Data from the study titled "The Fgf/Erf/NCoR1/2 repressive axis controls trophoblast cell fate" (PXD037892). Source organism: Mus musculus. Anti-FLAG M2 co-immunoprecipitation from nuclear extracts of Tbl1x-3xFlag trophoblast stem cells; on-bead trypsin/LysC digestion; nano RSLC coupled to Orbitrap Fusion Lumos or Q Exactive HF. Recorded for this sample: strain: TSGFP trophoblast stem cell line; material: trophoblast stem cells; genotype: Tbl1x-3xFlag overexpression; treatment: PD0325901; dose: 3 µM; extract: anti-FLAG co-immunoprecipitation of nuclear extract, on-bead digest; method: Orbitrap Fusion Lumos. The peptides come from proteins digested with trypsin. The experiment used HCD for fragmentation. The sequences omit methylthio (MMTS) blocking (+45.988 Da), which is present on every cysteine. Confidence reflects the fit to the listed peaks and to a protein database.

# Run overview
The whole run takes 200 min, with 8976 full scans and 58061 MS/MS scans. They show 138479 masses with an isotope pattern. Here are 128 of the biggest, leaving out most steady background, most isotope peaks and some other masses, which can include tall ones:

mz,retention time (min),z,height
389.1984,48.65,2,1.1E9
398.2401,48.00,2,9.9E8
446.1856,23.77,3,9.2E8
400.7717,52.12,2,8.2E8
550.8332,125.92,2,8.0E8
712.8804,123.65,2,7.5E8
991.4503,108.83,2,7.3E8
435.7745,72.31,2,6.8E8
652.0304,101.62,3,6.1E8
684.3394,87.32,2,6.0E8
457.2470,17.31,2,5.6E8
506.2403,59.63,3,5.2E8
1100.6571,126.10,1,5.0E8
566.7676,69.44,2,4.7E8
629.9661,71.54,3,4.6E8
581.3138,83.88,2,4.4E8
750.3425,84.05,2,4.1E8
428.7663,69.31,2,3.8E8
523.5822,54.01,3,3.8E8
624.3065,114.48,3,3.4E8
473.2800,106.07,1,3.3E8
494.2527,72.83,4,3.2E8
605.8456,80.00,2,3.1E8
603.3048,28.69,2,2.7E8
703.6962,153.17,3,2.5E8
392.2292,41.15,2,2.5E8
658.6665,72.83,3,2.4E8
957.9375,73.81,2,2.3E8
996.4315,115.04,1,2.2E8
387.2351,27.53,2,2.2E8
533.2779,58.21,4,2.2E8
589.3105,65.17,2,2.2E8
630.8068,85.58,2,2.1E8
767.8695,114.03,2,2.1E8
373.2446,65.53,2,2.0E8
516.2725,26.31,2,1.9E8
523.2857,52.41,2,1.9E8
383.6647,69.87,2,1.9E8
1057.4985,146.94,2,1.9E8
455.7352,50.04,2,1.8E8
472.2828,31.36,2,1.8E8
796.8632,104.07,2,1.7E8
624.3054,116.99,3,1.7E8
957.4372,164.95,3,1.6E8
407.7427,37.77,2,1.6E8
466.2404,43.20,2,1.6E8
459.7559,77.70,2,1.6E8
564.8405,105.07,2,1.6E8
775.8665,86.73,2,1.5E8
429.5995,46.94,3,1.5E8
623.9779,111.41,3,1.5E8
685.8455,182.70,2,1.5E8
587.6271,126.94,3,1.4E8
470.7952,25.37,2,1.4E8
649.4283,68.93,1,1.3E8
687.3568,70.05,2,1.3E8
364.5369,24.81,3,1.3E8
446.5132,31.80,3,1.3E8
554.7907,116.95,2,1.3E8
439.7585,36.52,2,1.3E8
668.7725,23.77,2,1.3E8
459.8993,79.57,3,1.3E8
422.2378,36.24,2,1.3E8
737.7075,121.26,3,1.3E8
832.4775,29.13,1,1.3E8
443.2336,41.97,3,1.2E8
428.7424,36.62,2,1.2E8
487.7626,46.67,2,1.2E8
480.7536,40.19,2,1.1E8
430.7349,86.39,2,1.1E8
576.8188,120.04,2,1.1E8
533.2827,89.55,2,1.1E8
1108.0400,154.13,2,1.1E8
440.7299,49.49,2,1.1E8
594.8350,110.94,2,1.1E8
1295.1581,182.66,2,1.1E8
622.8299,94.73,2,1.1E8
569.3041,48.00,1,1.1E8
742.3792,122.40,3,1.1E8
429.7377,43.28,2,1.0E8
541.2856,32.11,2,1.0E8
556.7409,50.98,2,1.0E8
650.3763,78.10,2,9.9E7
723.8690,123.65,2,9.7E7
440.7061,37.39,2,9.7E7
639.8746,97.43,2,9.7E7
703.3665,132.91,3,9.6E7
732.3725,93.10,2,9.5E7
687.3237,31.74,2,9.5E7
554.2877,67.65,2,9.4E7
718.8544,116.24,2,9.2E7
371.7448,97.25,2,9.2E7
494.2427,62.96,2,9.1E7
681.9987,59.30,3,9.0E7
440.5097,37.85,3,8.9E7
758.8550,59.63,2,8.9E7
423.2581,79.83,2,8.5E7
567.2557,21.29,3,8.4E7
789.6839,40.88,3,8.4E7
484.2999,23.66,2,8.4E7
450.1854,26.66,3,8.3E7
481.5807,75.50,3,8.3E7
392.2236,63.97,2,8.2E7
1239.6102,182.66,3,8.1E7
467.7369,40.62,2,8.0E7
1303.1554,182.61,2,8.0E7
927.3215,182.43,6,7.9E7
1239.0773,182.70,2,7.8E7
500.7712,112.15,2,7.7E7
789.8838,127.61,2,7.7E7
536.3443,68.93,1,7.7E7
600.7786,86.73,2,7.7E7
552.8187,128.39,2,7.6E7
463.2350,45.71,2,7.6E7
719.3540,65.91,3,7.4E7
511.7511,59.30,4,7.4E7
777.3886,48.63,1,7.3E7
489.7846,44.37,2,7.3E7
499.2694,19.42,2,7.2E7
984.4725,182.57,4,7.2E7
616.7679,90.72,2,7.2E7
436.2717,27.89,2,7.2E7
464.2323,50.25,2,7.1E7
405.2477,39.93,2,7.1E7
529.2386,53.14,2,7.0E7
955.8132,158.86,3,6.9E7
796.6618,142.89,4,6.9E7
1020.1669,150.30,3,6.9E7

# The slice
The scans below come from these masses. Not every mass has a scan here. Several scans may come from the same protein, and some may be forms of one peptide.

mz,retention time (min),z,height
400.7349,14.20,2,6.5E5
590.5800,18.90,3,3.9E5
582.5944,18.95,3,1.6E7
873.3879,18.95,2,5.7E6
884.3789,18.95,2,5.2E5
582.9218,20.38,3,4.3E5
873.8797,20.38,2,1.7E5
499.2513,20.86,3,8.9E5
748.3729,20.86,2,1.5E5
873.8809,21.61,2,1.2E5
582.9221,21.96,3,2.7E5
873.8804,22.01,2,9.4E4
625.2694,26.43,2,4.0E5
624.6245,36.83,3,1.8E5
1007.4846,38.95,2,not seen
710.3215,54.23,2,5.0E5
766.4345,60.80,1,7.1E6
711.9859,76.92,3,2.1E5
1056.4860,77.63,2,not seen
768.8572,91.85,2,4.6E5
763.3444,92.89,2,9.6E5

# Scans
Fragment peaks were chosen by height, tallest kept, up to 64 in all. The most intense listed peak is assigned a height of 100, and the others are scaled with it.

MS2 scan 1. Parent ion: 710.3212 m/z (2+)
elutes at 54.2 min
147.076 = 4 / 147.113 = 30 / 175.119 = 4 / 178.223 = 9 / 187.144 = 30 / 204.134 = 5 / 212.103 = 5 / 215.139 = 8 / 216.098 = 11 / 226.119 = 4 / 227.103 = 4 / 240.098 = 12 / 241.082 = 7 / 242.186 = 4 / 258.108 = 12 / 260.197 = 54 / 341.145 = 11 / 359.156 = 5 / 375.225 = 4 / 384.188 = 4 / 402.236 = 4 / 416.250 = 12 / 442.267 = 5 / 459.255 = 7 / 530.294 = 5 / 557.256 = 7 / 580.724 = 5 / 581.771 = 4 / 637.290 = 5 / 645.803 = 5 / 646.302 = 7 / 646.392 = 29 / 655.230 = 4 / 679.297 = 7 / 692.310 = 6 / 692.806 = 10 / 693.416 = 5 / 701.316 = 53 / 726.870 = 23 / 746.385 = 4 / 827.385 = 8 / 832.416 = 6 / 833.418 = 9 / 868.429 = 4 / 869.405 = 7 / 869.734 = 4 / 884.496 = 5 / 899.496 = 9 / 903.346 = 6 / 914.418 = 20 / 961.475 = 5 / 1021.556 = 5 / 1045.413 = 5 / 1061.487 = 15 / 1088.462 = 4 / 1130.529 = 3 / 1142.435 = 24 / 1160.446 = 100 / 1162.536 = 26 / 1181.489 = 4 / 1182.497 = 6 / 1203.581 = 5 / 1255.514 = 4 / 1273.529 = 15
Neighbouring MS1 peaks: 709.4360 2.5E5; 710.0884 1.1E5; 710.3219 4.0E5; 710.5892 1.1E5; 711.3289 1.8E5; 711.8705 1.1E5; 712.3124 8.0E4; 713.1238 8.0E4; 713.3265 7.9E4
Identified fragments: no assignments
Best candidate: not identified

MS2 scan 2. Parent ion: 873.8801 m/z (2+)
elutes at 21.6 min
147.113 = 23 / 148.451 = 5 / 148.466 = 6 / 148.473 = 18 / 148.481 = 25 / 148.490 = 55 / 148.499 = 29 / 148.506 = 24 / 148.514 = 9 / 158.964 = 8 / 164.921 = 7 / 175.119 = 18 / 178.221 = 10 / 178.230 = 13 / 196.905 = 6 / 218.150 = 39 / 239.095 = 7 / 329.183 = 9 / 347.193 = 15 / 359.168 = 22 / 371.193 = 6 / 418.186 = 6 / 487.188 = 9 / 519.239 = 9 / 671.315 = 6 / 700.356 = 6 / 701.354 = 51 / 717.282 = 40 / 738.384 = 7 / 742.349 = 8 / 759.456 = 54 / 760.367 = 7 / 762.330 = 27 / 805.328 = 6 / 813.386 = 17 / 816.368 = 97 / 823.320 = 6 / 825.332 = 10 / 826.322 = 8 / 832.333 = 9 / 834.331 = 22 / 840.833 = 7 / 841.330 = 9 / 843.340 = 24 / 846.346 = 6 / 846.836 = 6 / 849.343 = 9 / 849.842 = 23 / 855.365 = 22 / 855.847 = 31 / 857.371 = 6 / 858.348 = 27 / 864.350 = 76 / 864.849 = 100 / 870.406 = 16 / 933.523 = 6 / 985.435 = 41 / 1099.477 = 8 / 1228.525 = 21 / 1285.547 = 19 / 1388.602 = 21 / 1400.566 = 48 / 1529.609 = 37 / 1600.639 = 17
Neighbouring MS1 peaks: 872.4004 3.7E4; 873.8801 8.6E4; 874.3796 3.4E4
Identified fragments: [(147.113, "y1"), (218.150, "y2"), (329.183, "y3-H2O"), (347.193, "y3"), (359.168, "b3"), (519.239, "y5"), (671.315, "b6"), (742.349, "b7"), (762.330, "y7"), (813.386, "b8"), (816.368, "y16++"), (870.406, "b9"), (985.435, "b10"), (1099.477, "b11"), (1228.525, "b12"), (1285.547, "b13"), (1388.602, "y14"), (1400.566, "b14"), (1529.609, "b15"), (1600.639, "b16")]
Best candidate: DSRPSQAAGDNQ(+0.98)GDEAK, 0.98

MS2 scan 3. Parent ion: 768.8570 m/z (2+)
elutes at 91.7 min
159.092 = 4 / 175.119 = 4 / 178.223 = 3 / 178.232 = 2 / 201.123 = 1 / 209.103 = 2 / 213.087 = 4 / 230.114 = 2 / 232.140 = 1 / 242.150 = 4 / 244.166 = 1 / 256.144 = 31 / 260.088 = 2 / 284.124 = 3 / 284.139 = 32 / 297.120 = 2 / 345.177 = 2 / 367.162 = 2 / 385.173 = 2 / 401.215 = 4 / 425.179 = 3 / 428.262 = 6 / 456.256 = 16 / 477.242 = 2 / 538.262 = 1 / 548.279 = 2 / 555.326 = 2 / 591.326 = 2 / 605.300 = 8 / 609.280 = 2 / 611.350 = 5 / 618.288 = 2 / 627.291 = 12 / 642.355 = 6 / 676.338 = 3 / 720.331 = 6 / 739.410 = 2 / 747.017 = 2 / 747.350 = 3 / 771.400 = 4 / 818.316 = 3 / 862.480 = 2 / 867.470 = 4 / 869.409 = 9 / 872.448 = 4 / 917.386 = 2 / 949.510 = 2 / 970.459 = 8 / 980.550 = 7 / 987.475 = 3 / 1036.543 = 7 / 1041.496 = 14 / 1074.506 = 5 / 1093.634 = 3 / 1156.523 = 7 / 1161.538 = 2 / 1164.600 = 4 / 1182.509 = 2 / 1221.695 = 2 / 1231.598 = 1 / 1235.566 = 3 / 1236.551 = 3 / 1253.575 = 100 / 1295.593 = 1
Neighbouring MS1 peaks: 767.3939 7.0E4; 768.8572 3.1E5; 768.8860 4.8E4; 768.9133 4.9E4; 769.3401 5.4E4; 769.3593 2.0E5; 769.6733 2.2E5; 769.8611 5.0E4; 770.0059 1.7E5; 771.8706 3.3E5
Identified fragments: [(159.092, "immonium W"), (175.119, "y1"), (213.087, "internal-PD"), (256.144, "a2"), (284.124, "internal-PDA"), (284.139, "b2"), (385.173, "internal-PDAT"), (477.242, "y5"), (548.279, "y6"), (605.300, "y7"), (618.288, "y13-H2O++"), (627.291, "y13++"), (720.331, "y14++"), (869.409, "y9"), (970.459, "y10"), (1041.496, "y11"), (1156.523, "y12"), (1235.566, "y13-H2O"), (1236.551, "y13-NH3"), (1253.575, "y13")]
Best candidate: PWPDATTYGAGSASR, 0.99

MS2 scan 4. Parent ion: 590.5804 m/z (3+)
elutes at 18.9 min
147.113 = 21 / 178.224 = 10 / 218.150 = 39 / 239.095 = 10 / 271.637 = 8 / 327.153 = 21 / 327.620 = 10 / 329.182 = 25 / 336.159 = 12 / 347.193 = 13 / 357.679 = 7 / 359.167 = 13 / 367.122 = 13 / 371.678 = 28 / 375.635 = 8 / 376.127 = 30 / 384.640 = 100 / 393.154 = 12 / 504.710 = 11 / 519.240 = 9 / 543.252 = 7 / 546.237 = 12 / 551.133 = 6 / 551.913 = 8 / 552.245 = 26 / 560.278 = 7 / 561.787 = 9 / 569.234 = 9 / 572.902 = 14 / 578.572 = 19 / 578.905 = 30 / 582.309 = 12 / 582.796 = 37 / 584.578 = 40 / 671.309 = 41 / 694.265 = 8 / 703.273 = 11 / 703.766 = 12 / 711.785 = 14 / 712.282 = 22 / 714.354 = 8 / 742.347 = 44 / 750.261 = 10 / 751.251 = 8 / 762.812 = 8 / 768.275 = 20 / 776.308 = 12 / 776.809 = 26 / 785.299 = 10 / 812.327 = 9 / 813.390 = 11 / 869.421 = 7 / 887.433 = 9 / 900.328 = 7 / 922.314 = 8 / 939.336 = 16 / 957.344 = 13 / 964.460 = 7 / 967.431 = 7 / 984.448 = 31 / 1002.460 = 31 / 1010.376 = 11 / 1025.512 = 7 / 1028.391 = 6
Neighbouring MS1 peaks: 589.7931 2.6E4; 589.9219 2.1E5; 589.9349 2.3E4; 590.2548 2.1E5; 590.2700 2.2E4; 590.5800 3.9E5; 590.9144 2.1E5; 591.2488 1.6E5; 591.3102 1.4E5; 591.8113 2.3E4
Identified fragments: no assignments
Best candidate: not identified

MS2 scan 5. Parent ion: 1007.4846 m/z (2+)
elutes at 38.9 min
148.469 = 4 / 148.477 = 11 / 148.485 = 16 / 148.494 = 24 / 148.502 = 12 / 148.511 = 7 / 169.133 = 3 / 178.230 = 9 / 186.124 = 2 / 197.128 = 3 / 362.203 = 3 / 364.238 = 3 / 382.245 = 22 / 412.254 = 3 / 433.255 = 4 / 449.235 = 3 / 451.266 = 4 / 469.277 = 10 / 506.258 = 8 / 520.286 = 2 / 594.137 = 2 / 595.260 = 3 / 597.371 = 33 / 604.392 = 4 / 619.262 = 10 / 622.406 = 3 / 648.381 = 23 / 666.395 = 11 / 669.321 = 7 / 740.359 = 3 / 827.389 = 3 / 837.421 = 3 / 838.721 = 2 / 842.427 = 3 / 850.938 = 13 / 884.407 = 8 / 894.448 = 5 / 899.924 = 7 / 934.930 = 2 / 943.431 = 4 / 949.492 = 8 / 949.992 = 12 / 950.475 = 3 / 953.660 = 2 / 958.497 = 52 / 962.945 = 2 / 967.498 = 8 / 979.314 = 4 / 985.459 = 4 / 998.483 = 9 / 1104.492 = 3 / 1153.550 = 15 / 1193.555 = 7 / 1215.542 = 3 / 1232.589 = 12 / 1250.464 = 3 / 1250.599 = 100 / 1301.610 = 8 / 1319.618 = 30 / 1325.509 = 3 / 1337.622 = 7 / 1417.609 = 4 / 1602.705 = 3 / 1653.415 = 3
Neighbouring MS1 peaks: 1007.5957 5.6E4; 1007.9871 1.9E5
Identified fragments: [(169.133, "internal-PV-CO"), (186.124, "internal-GK"), (197.128, "internal-PV"), (362.203, "y3"), (382.245, "internal-PVGK"), (412.254, "b4"), (449.235, "y4"), (451.266, "b5-H2O"), (469.277, "b5"), (506.258, "y5"), (597.371, "b6"), (666.395, "b7-H3PO4"), (669.321, "y6"), (740.359, "y7"), (827.389, "y8"), (850.938, "y18-H3PO4++"), (884.407, "y9"), (894.448, "y19-H3PO4++"), (899.924, "y18++"), (934.930, "y19-NH3++"), (943.431, "y19++"), (958.497, "p-H3PO4++"), (985.459, "y10"), (998.483, "p-H2O++"), (1153.550, "y12"), (1232.589, "y13-H2O"), (1250.599, "y13"), (1319.618, "y14-H3PO4"), (1417.609, "y14"), (1602.705, "y16")]
Best candidate: KSPVGKS(+79.97)PPATGSAYGSSQK, 0.99

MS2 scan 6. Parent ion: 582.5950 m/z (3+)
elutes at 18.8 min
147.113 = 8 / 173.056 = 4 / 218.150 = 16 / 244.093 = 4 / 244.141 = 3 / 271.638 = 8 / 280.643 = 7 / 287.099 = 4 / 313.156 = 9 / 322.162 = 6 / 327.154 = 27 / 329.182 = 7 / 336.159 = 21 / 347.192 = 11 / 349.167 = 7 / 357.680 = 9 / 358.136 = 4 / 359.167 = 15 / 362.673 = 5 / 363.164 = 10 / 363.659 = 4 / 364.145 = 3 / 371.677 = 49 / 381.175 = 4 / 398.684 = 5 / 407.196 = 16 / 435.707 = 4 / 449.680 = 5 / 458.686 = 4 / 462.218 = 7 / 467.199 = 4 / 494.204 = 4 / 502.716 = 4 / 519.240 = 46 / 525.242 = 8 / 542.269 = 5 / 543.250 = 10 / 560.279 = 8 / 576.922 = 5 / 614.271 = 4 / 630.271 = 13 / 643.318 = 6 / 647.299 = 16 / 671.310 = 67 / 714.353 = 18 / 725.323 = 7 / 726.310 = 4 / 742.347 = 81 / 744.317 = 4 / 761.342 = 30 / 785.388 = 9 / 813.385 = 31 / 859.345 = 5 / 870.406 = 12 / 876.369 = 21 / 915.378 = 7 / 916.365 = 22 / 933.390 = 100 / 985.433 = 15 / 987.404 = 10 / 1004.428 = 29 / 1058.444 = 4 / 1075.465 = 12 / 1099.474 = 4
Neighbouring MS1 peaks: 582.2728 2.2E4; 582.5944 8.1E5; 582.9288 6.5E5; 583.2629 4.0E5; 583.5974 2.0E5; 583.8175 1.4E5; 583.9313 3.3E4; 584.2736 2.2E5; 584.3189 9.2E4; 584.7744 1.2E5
Against scan 2, this peptide measures about 0.98 Da lighter. The peaks in common include scan 2's b8, b9, b10, b11, y1, y2, y3 and y5. Shifted by that mass: scan 2's y7 to 761.342.
Identified fragments: [(147.113, "y1"), (173.056, "internal-GD"), (218.150, "y2"), (244.093, "internal-AGD"), (244.141, "internal-SR"), (287.099, "internal-GDN"), (327.154, "b6-H2O++"), (329.182, "y3-H2O"), (336.159, "b6++"), (347.192, "y3"), (358.136, "internal-DNQ"), (359.167, "b3"), (362.673, "b7-H2O++"), (363.164, "b7-NH3++"), (371.677, "b7++"), (381.175, "y7++"), (398.684, "b8-NH3++"), (407.196, "b8++"), (435.707, "b9++"), (458.686, "y9-NH3++"), (462.218, "y4"), (467.199, "y9++"), (494.204, "y10-NH3++"), (502.716, "y10++"), (519.240, "y5"), (525.242, "b5-H2O"), (543.250, "b5"), (576.922, "p-NH3+++"), (614.271, "b12++"), (630.271, "y6-NH3"), (643.318, "a6"), (647.299, "y6"), (671.310, "b6"), (714.353, "a7"), (725.323, "b7-NH3"), (742.347, "b7"), (744.317, "y7-NH3"), (761.342, "y7"), (785.388, "a8"), (813.385, "b8"), (859.345, "y8-NH3"), (870.406, "b9"), (876.369, "y8"), (915.378, "y9-H2O"), (916.365, "y9-NH3"), (933.390, "y9"), (985.433, "b10"), (987.404, "y10-NH3"), (1004.428, "y10"), (1058.444, "y11-NH3"), (1075.465, "y11"), (1099.474, "b11")]
Best candidate: DSRPSQAAGDNQGDEAK, 0.99

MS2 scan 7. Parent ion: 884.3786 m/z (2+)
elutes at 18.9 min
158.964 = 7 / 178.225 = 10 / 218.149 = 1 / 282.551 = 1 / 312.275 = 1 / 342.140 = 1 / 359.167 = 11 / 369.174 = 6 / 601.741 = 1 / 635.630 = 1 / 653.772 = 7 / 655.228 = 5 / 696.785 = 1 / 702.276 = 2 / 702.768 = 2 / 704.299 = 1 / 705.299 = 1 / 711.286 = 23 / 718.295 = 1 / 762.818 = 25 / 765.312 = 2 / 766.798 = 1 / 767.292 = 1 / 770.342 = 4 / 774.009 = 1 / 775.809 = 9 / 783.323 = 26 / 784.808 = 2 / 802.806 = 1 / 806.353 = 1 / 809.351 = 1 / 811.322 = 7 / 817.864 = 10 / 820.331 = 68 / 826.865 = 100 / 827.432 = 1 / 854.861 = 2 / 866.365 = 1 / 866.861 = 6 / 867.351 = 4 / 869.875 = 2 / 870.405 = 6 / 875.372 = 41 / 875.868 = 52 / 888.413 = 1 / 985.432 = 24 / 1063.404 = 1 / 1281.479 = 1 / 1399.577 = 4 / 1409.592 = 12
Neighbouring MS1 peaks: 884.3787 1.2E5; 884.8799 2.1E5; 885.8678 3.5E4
Identified fragments: [(218.149, "y2"), (342.140, "b3-NH3"), (359.167, "b3"), (369.174, "y3"), (696.785, "y14-NH3++"), (705.299, "y14++"), (765.312, "y7-H2O"), (766.798, "b15-H2O++"), (767.292, "b15-NH3++"), (775.809, "b15++"), (783.323, "y7"), (802.806, "b16-NH3++"), (811.322, "b16++"), (817.864, "y16-H2O++"), (826.865, "y16++"), (870.405, "b9"), (875.372, "p-H2O++"), (875.868, "p-NH3++"), (985.432, "b10"), (1399.577, "b14"), (1409.592, "y14")]
Best candidate: DSRPSQAAGDNQGDEAK plus a sodium ion in place of a proton (+21.982 Da), site not determined, 0.40

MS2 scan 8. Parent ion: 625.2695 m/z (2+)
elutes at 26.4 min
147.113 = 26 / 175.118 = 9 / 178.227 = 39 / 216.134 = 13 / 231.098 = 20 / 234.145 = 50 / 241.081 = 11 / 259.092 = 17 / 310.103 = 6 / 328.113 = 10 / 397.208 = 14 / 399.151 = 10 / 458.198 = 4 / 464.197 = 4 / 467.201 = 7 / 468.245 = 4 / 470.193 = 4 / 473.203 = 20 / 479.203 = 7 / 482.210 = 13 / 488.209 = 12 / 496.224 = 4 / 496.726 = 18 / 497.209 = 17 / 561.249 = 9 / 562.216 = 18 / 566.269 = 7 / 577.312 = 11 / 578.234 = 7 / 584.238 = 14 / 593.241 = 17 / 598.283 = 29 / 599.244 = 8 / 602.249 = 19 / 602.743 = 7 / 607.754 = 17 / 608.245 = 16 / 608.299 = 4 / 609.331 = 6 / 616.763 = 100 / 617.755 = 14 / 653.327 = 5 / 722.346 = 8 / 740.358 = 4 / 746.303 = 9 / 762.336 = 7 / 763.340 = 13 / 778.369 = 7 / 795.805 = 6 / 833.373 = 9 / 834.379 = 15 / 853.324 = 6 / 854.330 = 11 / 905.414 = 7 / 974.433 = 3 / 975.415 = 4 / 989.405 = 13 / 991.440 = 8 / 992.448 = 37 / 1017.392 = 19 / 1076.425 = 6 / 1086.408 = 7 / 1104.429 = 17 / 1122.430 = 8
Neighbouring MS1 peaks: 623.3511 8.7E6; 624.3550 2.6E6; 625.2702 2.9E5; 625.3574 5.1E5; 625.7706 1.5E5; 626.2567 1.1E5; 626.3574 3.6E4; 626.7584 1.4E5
Identified fragments: no assignments
Best candidate: no reliable match

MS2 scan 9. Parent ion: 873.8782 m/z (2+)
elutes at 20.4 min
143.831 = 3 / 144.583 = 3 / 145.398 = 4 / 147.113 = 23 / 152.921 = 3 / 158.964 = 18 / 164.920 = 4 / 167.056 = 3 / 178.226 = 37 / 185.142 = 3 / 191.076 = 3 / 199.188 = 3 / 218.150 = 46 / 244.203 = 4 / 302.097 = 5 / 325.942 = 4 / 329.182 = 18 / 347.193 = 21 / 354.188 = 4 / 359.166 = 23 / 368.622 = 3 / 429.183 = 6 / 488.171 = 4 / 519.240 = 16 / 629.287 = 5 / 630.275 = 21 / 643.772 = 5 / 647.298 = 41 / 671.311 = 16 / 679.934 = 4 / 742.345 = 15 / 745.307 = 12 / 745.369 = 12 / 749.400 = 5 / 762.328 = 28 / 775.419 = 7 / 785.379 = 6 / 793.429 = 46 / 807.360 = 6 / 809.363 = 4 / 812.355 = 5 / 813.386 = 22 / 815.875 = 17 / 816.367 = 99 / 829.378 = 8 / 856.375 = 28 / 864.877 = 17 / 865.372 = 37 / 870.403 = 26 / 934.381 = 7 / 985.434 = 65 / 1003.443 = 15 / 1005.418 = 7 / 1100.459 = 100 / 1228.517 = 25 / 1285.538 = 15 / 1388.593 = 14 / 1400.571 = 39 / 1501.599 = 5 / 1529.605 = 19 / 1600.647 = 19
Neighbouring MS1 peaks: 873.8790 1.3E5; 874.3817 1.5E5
Same precursor as scan 2. A modification may sit on another residue here, which would move the fragments between the two sites. Shared peaks include scan 2's b16, y1, y2, y3, y5, y7, y14 and y16++.
Identified fragments: [(147.113, "y1"), (218.150, "y2"), (302.097, "internal-GDE"), (329.182, "y3-H2O"), (347.193, "y3"), (359.166, "b3"), (519.240, "y5"), (629.287, "y6-H2O"), (630.275, "y6-NH3"), (647.298, "y6"), (671.311, "b6"), (742.345, "b7"), (745.307, "y7-NH3"), (762.328, "y7"), (807.360, "y16-H2O++"), (813.386, "b8"), (816.367, "y16++"), (864.877, "p-H2O++"), (865.372, "p-NH3++"), (870.403, "b9"), (934.381, "y9"), (985.434, "b10"), (1005.418, "y10"), (1100.459, "b11"), (1228.517, "b12"), (1285.538, "b13"), (1388.593, "y14"), (1400.571, "b14"), (1529.605, "b15"), (1600.647, "b16")]
Best candidate: DSRPSQAAGDN(+0.98)QGDEAK, 0.99

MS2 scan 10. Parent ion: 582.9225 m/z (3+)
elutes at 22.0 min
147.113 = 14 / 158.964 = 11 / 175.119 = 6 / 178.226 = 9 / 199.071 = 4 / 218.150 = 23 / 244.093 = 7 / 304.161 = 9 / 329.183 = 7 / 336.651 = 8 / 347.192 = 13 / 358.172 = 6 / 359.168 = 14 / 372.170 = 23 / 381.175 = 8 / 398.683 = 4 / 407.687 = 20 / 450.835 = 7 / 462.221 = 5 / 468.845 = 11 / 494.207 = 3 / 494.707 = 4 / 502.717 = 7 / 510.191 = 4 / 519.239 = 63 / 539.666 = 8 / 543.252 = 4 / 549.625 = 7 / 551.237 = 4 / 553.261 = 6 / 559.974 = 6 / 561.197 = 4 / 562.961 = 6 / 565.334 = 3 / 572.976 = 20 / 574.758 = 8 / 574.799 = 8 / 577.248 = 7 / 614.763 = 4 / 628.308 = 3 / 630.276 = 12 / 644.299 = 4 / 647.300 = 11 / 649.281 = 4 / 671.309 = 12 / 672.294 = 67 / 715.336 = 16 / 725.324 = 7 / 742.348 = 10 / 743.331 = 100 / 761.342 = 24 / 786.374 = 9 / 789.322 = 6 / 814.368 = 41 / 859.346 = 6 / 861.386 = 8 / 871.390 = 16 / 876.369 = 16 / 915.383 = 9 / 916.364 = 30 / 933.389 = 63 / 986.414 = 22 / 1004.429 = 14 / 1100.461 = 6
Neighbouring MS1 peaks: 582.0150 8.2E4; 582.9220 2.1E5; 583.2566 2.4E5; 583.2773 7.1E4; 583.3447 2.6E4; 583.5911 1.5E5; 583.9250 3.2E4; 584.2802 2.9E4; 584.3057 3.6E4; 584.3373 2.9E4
Same neutral mass as scan 2, at another charge and at about the same time. A modification may sit on another residue here, which would move the fragments between the two sites. The peaks in common include scan 2's b3, y1, y2, y3 and y5.
Identified fragments: [(147.113, "y1"), (218.150, "y2"), (244.093, "internal-AGD"), (329.183, "y3-H2O"), (336.651, "b6++"), (347.192, "y3"), (359.168, "b3"), (372.170, "b7++"), (381.175, "y7++"), (398.683, "b8-H2O++"), (407.687, "b8++"), (462.221, "y4"), (494.207, "y10-NH3++"), (494.707, "y10-NH3++ 13C"), (502.717, "y10++"), (519.239, "y5"), (543.252, "b5"), (577.248, "p-NH3+++"), (614.763, "b12++"), (630.276, "y6-NH3"), (644.299, "a6"), (647.300, "y6"), (672.294, "b6"), (715.336, "a7"), (725.324, "b7-H2O"), (743.331, "b7"), (761.342, "y7"), (786.374, "a8"), (814.368, "b8"), (859.346, "y8-NH3"), (871.390, "b9"), (876.369, "y8"), (915.383, "y9-H2O"), (916.364, "y9-NH3"), (933.389, "y9"), (986.414, "b10"), (1004.429, "y10"), (1100.461, "b11")]
Best candidate: DSRPSQ(+0.98)AAGDNQGDEAK, 0.99

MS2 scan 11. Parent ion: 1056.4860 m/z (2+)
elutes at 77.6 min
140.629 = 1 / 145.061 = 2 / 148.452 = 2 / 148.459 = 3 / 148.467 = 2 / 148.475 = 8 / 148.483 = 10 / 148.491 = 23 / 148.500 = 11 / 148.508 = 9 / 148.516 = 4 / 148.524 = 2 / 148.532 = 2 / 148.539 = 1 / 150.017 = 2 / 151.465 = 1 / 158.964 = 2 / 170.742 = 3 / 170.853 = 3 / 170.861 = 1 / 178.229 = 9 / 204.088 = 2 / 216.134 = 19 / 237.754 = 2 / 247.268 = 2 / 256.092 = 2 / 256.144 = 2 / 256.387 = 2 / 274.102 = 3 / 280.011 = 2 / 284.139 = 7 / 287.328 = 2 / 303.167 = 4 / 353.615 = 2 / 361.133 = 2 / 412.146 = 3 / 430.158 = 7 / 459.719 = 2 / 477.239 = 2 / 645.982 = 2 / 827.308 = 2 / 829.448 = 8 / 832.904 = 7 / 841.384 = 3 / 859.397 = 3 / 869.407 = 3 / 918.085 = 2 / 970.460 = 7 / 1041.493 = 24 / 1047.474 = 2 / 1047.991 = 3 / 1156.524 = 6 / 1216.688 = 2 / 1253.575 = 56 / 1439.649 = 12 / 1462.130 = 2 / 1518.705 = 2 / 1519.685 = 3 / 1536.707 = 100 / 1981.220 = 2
Relative to scan 3, the neutral mass is about 575.26 Da heavier. Shared peaks include scan 3's y5, y9, y10, y11, y12 and y13. Moved by the same mass: that scan's b2 to 859.397 (b8 here).
Identified fragments: [(145.061, "b2"), (216.134, "internal-SK"), (256.092, "b3-H2O"), (256.144, "internal-PW-CO"), (274.102, "b3"), (284.139, "internal-PW"), (303.167, "internal-SSK"), (361.133, "b4"), (430.158, "b5-H2O"), (477.239, "y5"), (832.904, "y16++"), (841.384, "b8-H2O"), (859.397, "b8"), (869.407, "y9"), (970.460, "y10"), (1041.493, "y11"), (1047.474, "p-H2O++"), (1156.524, "y12"), (1253.575, "y13"), (1439.649, "y14"), (1518.705, "y15-H2O"), (1519.685, "y15-NH3"), (1536.707, "y15")]
Best candidate: GSESSKPWPDATTYGAGSASR, 0.99

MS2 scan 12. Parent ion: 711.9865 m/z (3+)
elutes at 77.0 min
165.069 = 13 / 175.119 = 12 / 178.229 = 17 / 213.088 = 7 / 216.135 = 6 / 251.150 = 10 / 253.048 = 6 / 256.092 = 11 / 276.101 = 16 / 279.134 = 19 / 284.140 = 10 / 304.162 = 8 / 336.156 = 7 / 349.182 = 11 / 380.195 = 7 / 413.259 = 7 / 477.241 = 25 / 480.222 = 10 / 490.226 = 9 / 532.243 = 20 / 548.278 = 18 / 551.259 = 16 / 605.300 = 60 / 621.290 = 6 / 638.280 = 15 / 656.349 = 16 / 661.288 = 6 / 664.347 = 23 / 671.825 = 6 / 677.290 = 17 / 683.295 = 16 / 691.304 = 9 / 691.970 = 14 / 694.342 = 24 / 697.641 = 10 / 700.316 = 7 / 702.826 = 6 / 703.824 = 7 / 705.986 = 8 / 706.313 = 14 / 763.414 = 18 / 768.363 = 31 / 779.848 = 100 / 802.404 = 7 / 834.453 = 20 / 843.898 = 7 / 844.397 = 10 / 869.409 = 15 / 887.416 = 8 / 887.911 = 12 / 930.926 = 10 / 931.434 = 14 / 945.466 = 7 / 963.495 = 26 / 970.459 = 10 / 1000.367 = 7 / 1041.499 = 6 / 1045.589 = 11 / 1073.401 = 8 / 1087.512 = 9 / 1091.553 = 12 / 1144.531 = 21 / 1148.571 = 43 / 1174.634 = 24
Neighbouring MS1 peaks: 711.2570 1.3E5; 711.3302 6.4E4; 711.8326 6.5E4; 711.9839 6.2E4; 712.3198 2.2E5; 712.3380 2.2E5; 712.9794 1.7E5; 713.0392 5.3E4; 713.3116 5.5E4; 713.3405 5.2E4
Relative to scan 11, this peptide measures about 21.98 Da heavier. Recurring here: scan 11's y5, y9, y10 and y11. Moved by the same mass, divided by the ion's charge: scan 11's y16++ to 843.898.
Identified fragments: [(175.119, "y1"), (256.092, "b3-H2O"), (477.241, "y5"), (548.278, "y6"), (605.300, "y7"), (638.280, "y13++"), (705.986, "p-H2O+++"), (706.313, "p-NH3+++"), (768.363, "y8"), (779.848, "y15++"), (843.898, "y16++"), (844.397, "y16++ 13C"), (869.409, "y9"), (887.416, "y17++"), (887.911, "y17++ 13C"), (930.926, "y18++"), (931.434, "y18++ 13C"), (970.459, "y10"), (1041.499, "y11")]
Best candidate: GSESSKPWPDATTYGAGSASR, carrying a sodium ion in place of a proton (+21.982 Da) at an undetermined site, 0.90

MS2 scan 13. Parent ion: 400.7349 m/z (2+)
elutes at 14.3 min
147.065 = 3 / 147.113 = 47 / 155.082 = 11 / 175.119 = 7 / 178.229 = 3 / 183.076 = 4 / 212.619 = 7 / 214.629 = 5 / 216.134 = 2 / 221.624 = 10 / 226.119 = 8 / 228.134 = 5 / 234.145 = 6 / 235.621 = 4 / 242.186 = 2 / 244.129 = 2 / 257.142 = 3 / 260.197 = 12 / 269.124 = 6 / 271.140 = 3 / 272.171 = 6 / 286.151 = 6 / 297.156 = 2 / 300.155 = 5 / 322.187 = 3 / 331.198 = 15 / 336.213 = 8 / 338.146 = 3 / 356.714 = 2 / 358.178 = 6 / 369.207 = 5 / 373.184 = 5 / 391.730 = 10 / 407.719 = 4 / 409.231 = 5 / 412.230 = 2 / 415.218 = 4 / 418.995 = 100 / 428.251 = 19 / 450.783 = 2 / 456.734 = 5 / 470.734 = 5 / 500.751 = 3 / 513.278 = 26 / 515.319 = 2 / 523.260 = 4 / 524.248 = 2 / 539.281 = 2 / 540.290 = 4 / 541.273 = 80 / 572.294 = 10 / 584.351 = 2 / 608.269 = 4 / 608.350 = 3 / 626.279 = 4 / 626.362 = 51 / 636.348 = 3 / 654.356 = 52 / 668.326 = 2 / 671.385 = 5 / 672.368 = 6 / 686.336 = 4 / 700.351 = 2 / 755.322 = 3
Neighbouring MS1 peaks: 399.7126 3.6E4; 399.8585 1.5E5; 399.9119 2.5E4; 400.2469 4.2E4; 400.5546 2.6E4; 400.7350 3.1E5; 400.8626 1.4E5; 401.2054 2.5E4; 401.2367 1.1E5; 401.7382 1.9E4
Identified fragments: [(147.113, "y1"), (235.621, "b4++"), (242.186, "y2-H2O"), (260.197, "y2"), (269.124, "b2-NH3"), (271.140, "b5++"), (286.151, "b2"), (336.213, "y6++"), (373.184, "b3"), (391.730, "p-H2O++"), (412.230, "internal-RSPA"), (513.278, "a5"), (515.319, "y5"), (523.260, "b5-H2O"), (524.248, "b5-NH3"), (541.273, "b5"), (626.362, "a6"), (636.348, "b6-H2O"), (654.356, "b6")]
Best candidate: ERSPALK, 0.99

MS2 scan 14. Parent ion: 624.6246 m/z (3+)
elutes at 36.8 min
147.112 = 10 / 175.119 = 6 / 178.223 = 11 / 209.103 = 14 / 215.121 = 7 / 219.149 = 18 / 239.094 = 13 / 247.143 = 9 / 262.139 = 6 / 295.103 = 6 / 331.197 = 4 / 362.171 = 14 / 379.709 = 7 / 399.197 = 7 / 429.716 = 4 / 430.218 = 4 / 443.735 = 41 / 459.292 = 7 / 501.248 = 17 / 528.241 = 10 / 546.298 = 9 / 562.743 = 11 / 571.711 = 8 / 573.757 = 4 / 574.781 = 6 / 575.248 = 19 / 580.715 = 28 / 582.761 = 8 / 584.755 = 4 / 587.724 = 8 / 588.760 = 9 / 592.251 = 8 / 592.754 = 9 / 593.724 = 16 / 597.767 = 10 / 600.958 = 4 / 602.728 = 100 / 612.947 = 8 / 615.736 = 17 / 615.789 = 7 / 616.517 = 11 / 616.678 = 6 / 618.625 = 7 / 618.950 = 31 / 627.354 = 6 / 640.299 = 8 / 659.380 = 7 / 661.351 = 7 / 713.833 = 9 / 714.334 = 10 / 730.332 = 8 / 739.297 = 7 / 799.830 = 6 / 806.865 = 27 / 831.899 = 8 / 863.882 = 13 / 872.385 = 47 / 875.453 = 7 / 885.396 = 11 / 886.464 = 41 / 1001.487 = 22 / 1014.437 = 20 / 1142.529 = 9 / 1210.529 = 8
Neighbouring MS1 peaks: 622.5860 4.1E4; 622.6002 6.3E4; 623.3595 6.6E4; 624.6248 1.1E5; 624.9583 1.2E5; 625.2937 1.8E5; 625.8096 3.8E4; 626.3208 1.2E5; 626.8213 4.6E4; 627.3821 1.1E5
Identified fragments: [(147.112, "y1"), (262.139, "y2"), (399.197, "y3"), (429.716, "b7++"), (430.218, "b7++ 13C"), (528.241, "y4"), (618.625, "p-H2O+++"), (618.950, "p-NH3+++"), (640.299, "y10++"), (713.833, "y11++"), (714.334, "y11++ 13C"), (730.332, "b6"), (806.865, "y13++"), (872.385, "y14++"), (885.396, "y7"), (1014.437, "y8"), (1142.529, "y9")]
Best candidate: KMADFHKEELDEHDK, 0.99
Likely co-fragmented peptide: VFDPQSDKPSK [z=2] - b2 247.143, y3 331.197, b3 362.171, y4 459.292, y6 661.351, y8 886.464, y9 1001.487

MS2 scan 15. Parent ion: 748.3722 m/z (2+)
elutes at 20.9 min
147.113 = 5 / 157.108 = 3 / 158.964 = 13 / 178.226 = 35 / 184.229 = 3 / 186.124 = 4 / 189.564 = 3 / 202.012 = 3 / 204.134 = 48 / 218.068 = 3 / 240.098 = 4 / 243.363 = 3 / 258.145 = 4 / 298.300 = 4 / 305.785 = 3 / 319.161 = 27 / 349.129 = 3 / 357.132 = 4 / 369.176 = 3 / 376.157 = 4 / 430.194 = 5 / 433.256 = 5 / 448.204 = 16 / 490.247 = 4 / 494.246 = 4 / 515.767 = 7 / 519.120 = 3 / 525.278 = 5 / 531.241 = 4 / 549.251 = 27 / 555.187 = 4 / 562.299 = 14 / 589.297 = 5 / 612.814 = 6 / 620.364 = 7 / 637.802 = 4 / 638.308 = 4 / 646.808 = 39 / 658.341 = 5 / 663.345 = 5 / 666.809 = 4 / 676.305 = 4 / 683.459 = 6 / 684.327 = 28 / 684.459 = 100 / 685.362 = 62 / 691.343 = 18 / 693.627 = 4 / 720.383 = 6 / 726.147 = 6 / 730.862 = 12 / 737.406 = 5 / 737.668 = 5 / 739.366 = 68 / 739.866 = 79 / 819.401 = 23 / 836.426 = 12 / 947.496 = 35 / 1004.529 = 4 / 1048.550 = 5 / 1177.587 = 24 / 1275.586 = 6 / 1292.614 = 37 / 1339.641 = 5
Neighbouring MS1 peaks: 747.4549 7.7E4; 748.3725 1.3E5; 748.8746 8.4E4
Identified fragments: [(147.113, "y1"), (186.124, "y2-H2O"), (204.134, "y2"), (319.161, "y3"), (430.194, "y4-H2O"), (433.256, "b3"), (448.204, "y4"), (515.767, "b8-H2O++"), (531.241, "y5-H2O"), (549.251, "y5"), (562.299, "b4"), (589.297, "b9++"), (637.802, "b10-H2O++"), (638.308, "b10-H2O++ 13C"), (646.808, "b10++"), (663.345, "a5"), (666.809, "b11-NH3++"), (691.343, "b5"), (739.366, "p-H2O++"), (739.866, "p-NH3++"), (819.401, "b6"), (947.496, "b7"), (1048.550, "b8"), (1177.587, "b9"), (1275.586, "b10-NH3"), (1292.614, "b10"), (1339.641, "y11")]
Best candidate: RYLEEQKTEN(+0.98)GK, 0.99

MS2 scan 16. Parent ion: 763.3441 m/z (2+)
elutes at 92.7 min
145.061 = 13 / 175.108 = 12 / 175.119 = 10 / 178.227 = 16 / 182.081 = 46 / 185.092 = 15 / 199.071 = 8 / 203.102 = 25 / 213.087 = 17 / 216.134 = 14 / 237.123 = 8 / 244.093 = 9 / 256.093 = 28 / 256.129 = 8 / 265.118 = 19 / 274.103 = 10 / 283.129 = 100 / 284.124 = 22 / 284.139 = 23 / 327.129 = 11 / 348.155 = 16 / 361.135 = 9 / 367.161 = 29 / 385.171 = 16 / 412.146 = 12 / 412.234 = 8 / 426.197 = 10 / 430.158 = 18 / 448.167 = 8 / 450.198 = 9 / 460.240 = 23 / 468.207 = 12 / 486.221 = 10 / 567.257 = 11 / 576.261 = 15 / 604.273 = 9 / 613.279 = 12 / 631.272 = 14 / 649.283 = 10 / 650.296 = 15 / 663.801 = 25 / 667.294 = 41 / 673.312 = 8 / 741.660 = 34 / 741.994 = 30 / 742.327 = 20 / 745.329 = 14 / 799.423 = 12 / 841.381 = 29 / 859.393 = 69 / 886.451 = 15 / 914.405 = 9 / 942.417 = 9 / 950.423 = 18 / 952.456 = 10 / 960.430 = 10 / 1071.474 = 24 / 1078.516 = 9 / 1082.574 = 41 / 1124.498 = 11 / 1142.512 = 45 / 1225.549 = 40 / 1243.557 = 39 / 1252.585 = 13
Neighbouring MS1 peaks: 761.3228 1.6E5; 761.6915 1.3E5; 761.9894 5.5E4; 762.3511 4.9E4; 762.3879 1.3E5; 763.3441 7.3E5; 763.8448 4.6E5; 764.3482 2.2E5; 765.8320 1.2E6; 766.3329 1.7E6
Relative to scan 11, this peptide measures about 586.28 Da lighter. The peaks in common include scan 11's b2, b3, b4 and b8. Shifted by that mass: scan 11's y9 to 283.129 (y2 here), y13 to 667.294 (y6 here), y15 to 950.423 (y8 here).
Identified fragments: [(145.061, "b2"), (175.108, "internal-TT-CO"), (182.081, "y1"), (185.092, "internal-PD-CO"), (203.102, "internal-TT"), (213.087, "internal-PD"), (216.134, "internal-SK"), (256.093, "b3-H2O"), (265.118, "y2-H2O"), (274.103, "b3"), (283.129, "y2"), (284.124, "internal-PDA"), (284.139, "internal-PW"), (361.135, "b4"), (385.171, "internal-PDAT"), (412.234, "internal-KPW"), (430.158, "b5-H2O"), (448.167, "b5"), (486.221, "internal-PDATT"), (567.257, "internal-PWPDA"), (576.261, "b6"), (613.279, "b12-H2O++"), (649.283, "y6-H2O"), (663.801, "b13-H2O++"), (667.294, "y6"), (673.312, "b7"), (841.381, "b8-H2O"), (859.393, "b8"), (950.423, "y8"), (1071.474, "b10"), (1078.516, "y9"), (1124.498, "b11-H2O"), (1142.512, "b11"), (1225.549, "b12-H2O"), (1243.557, "b12"), (1252.585, "y11")]
Best candidate: GSESSKPWPDATTY, 0.99

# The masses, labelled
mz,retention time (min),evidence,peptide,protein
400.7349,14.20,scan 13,ERSPALK,Thrap3
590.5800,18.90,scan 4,unknown,-
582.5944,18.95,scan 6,DSRPSQAAGDNQGDEAK,Thrap3
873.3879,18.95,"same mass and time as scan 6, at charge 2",DSRPSQAAGDNQGDEAK,Thrap3
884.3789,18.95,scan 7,DSRPSQAAGDNQGDEAK with a sodium ion in place of a proton (+21.982 Da); the site is not settled (only a guess),"Thrap3, if the peptide is right"
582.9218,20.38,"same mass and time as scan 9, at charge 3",DSRPSQAAGDN(+0.98)QGDEAK,Thrap3
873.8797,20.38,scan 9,DSRPSQAAGDN(+0.98)QGDEAK,Thrap3
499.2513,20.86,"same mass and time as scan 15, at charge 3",RYLEEQKTEN(+0.98)GK,Thrap3
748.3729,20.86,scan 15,RYLEEQKTEN(+0.98)GK,Thrap3
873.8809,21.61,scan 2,DSRPSQAAGDNQ(+0.98)GDEAK,Thrap3
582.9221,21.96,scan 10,DSRPSQ(+0.98)AAGDNQGDEAK,Thrap3
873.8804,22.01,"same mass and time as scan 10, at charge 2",DSRPSQ(+0.98)AAGDNQGDEAK,Thrap3
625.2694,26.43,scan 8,unknown,-
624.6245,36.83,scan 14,KMADFHKEELDEHDK,Thrap3
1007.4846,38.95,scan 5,KSPVGKS(+79.97)PPATGSAYGSSQK,Thrap3
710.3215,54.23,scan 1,unknown,-
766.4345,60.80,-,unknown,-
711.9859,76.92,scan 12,"GSESSKPWPDATTYGAGSASR and a sodium ion in place of a proton (+21.982 Da), position not fixed by the fragments",Thrap3
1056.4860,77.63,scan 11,GSESSKPWPDATTYGAGSASR,Thrap3
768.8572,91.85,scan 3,PWPDATTYGAGSASR,Thrap3
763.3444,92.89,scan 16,GSESSKPWPDATTY,Thrap3

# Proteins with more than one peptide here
- Scans 2, 3, 5, 6, 9, 10, 11, 12, 13, 14, 15 and 16: 8 peptides of Thyroid hormone receptor-associated protein 3 (Thrap3, Q569Z6). These scans cover residues 186-202, 216-236, 246-252, 314-333, 347-358 and 418-432 of its 951 residues. Scan 7 may belong here too.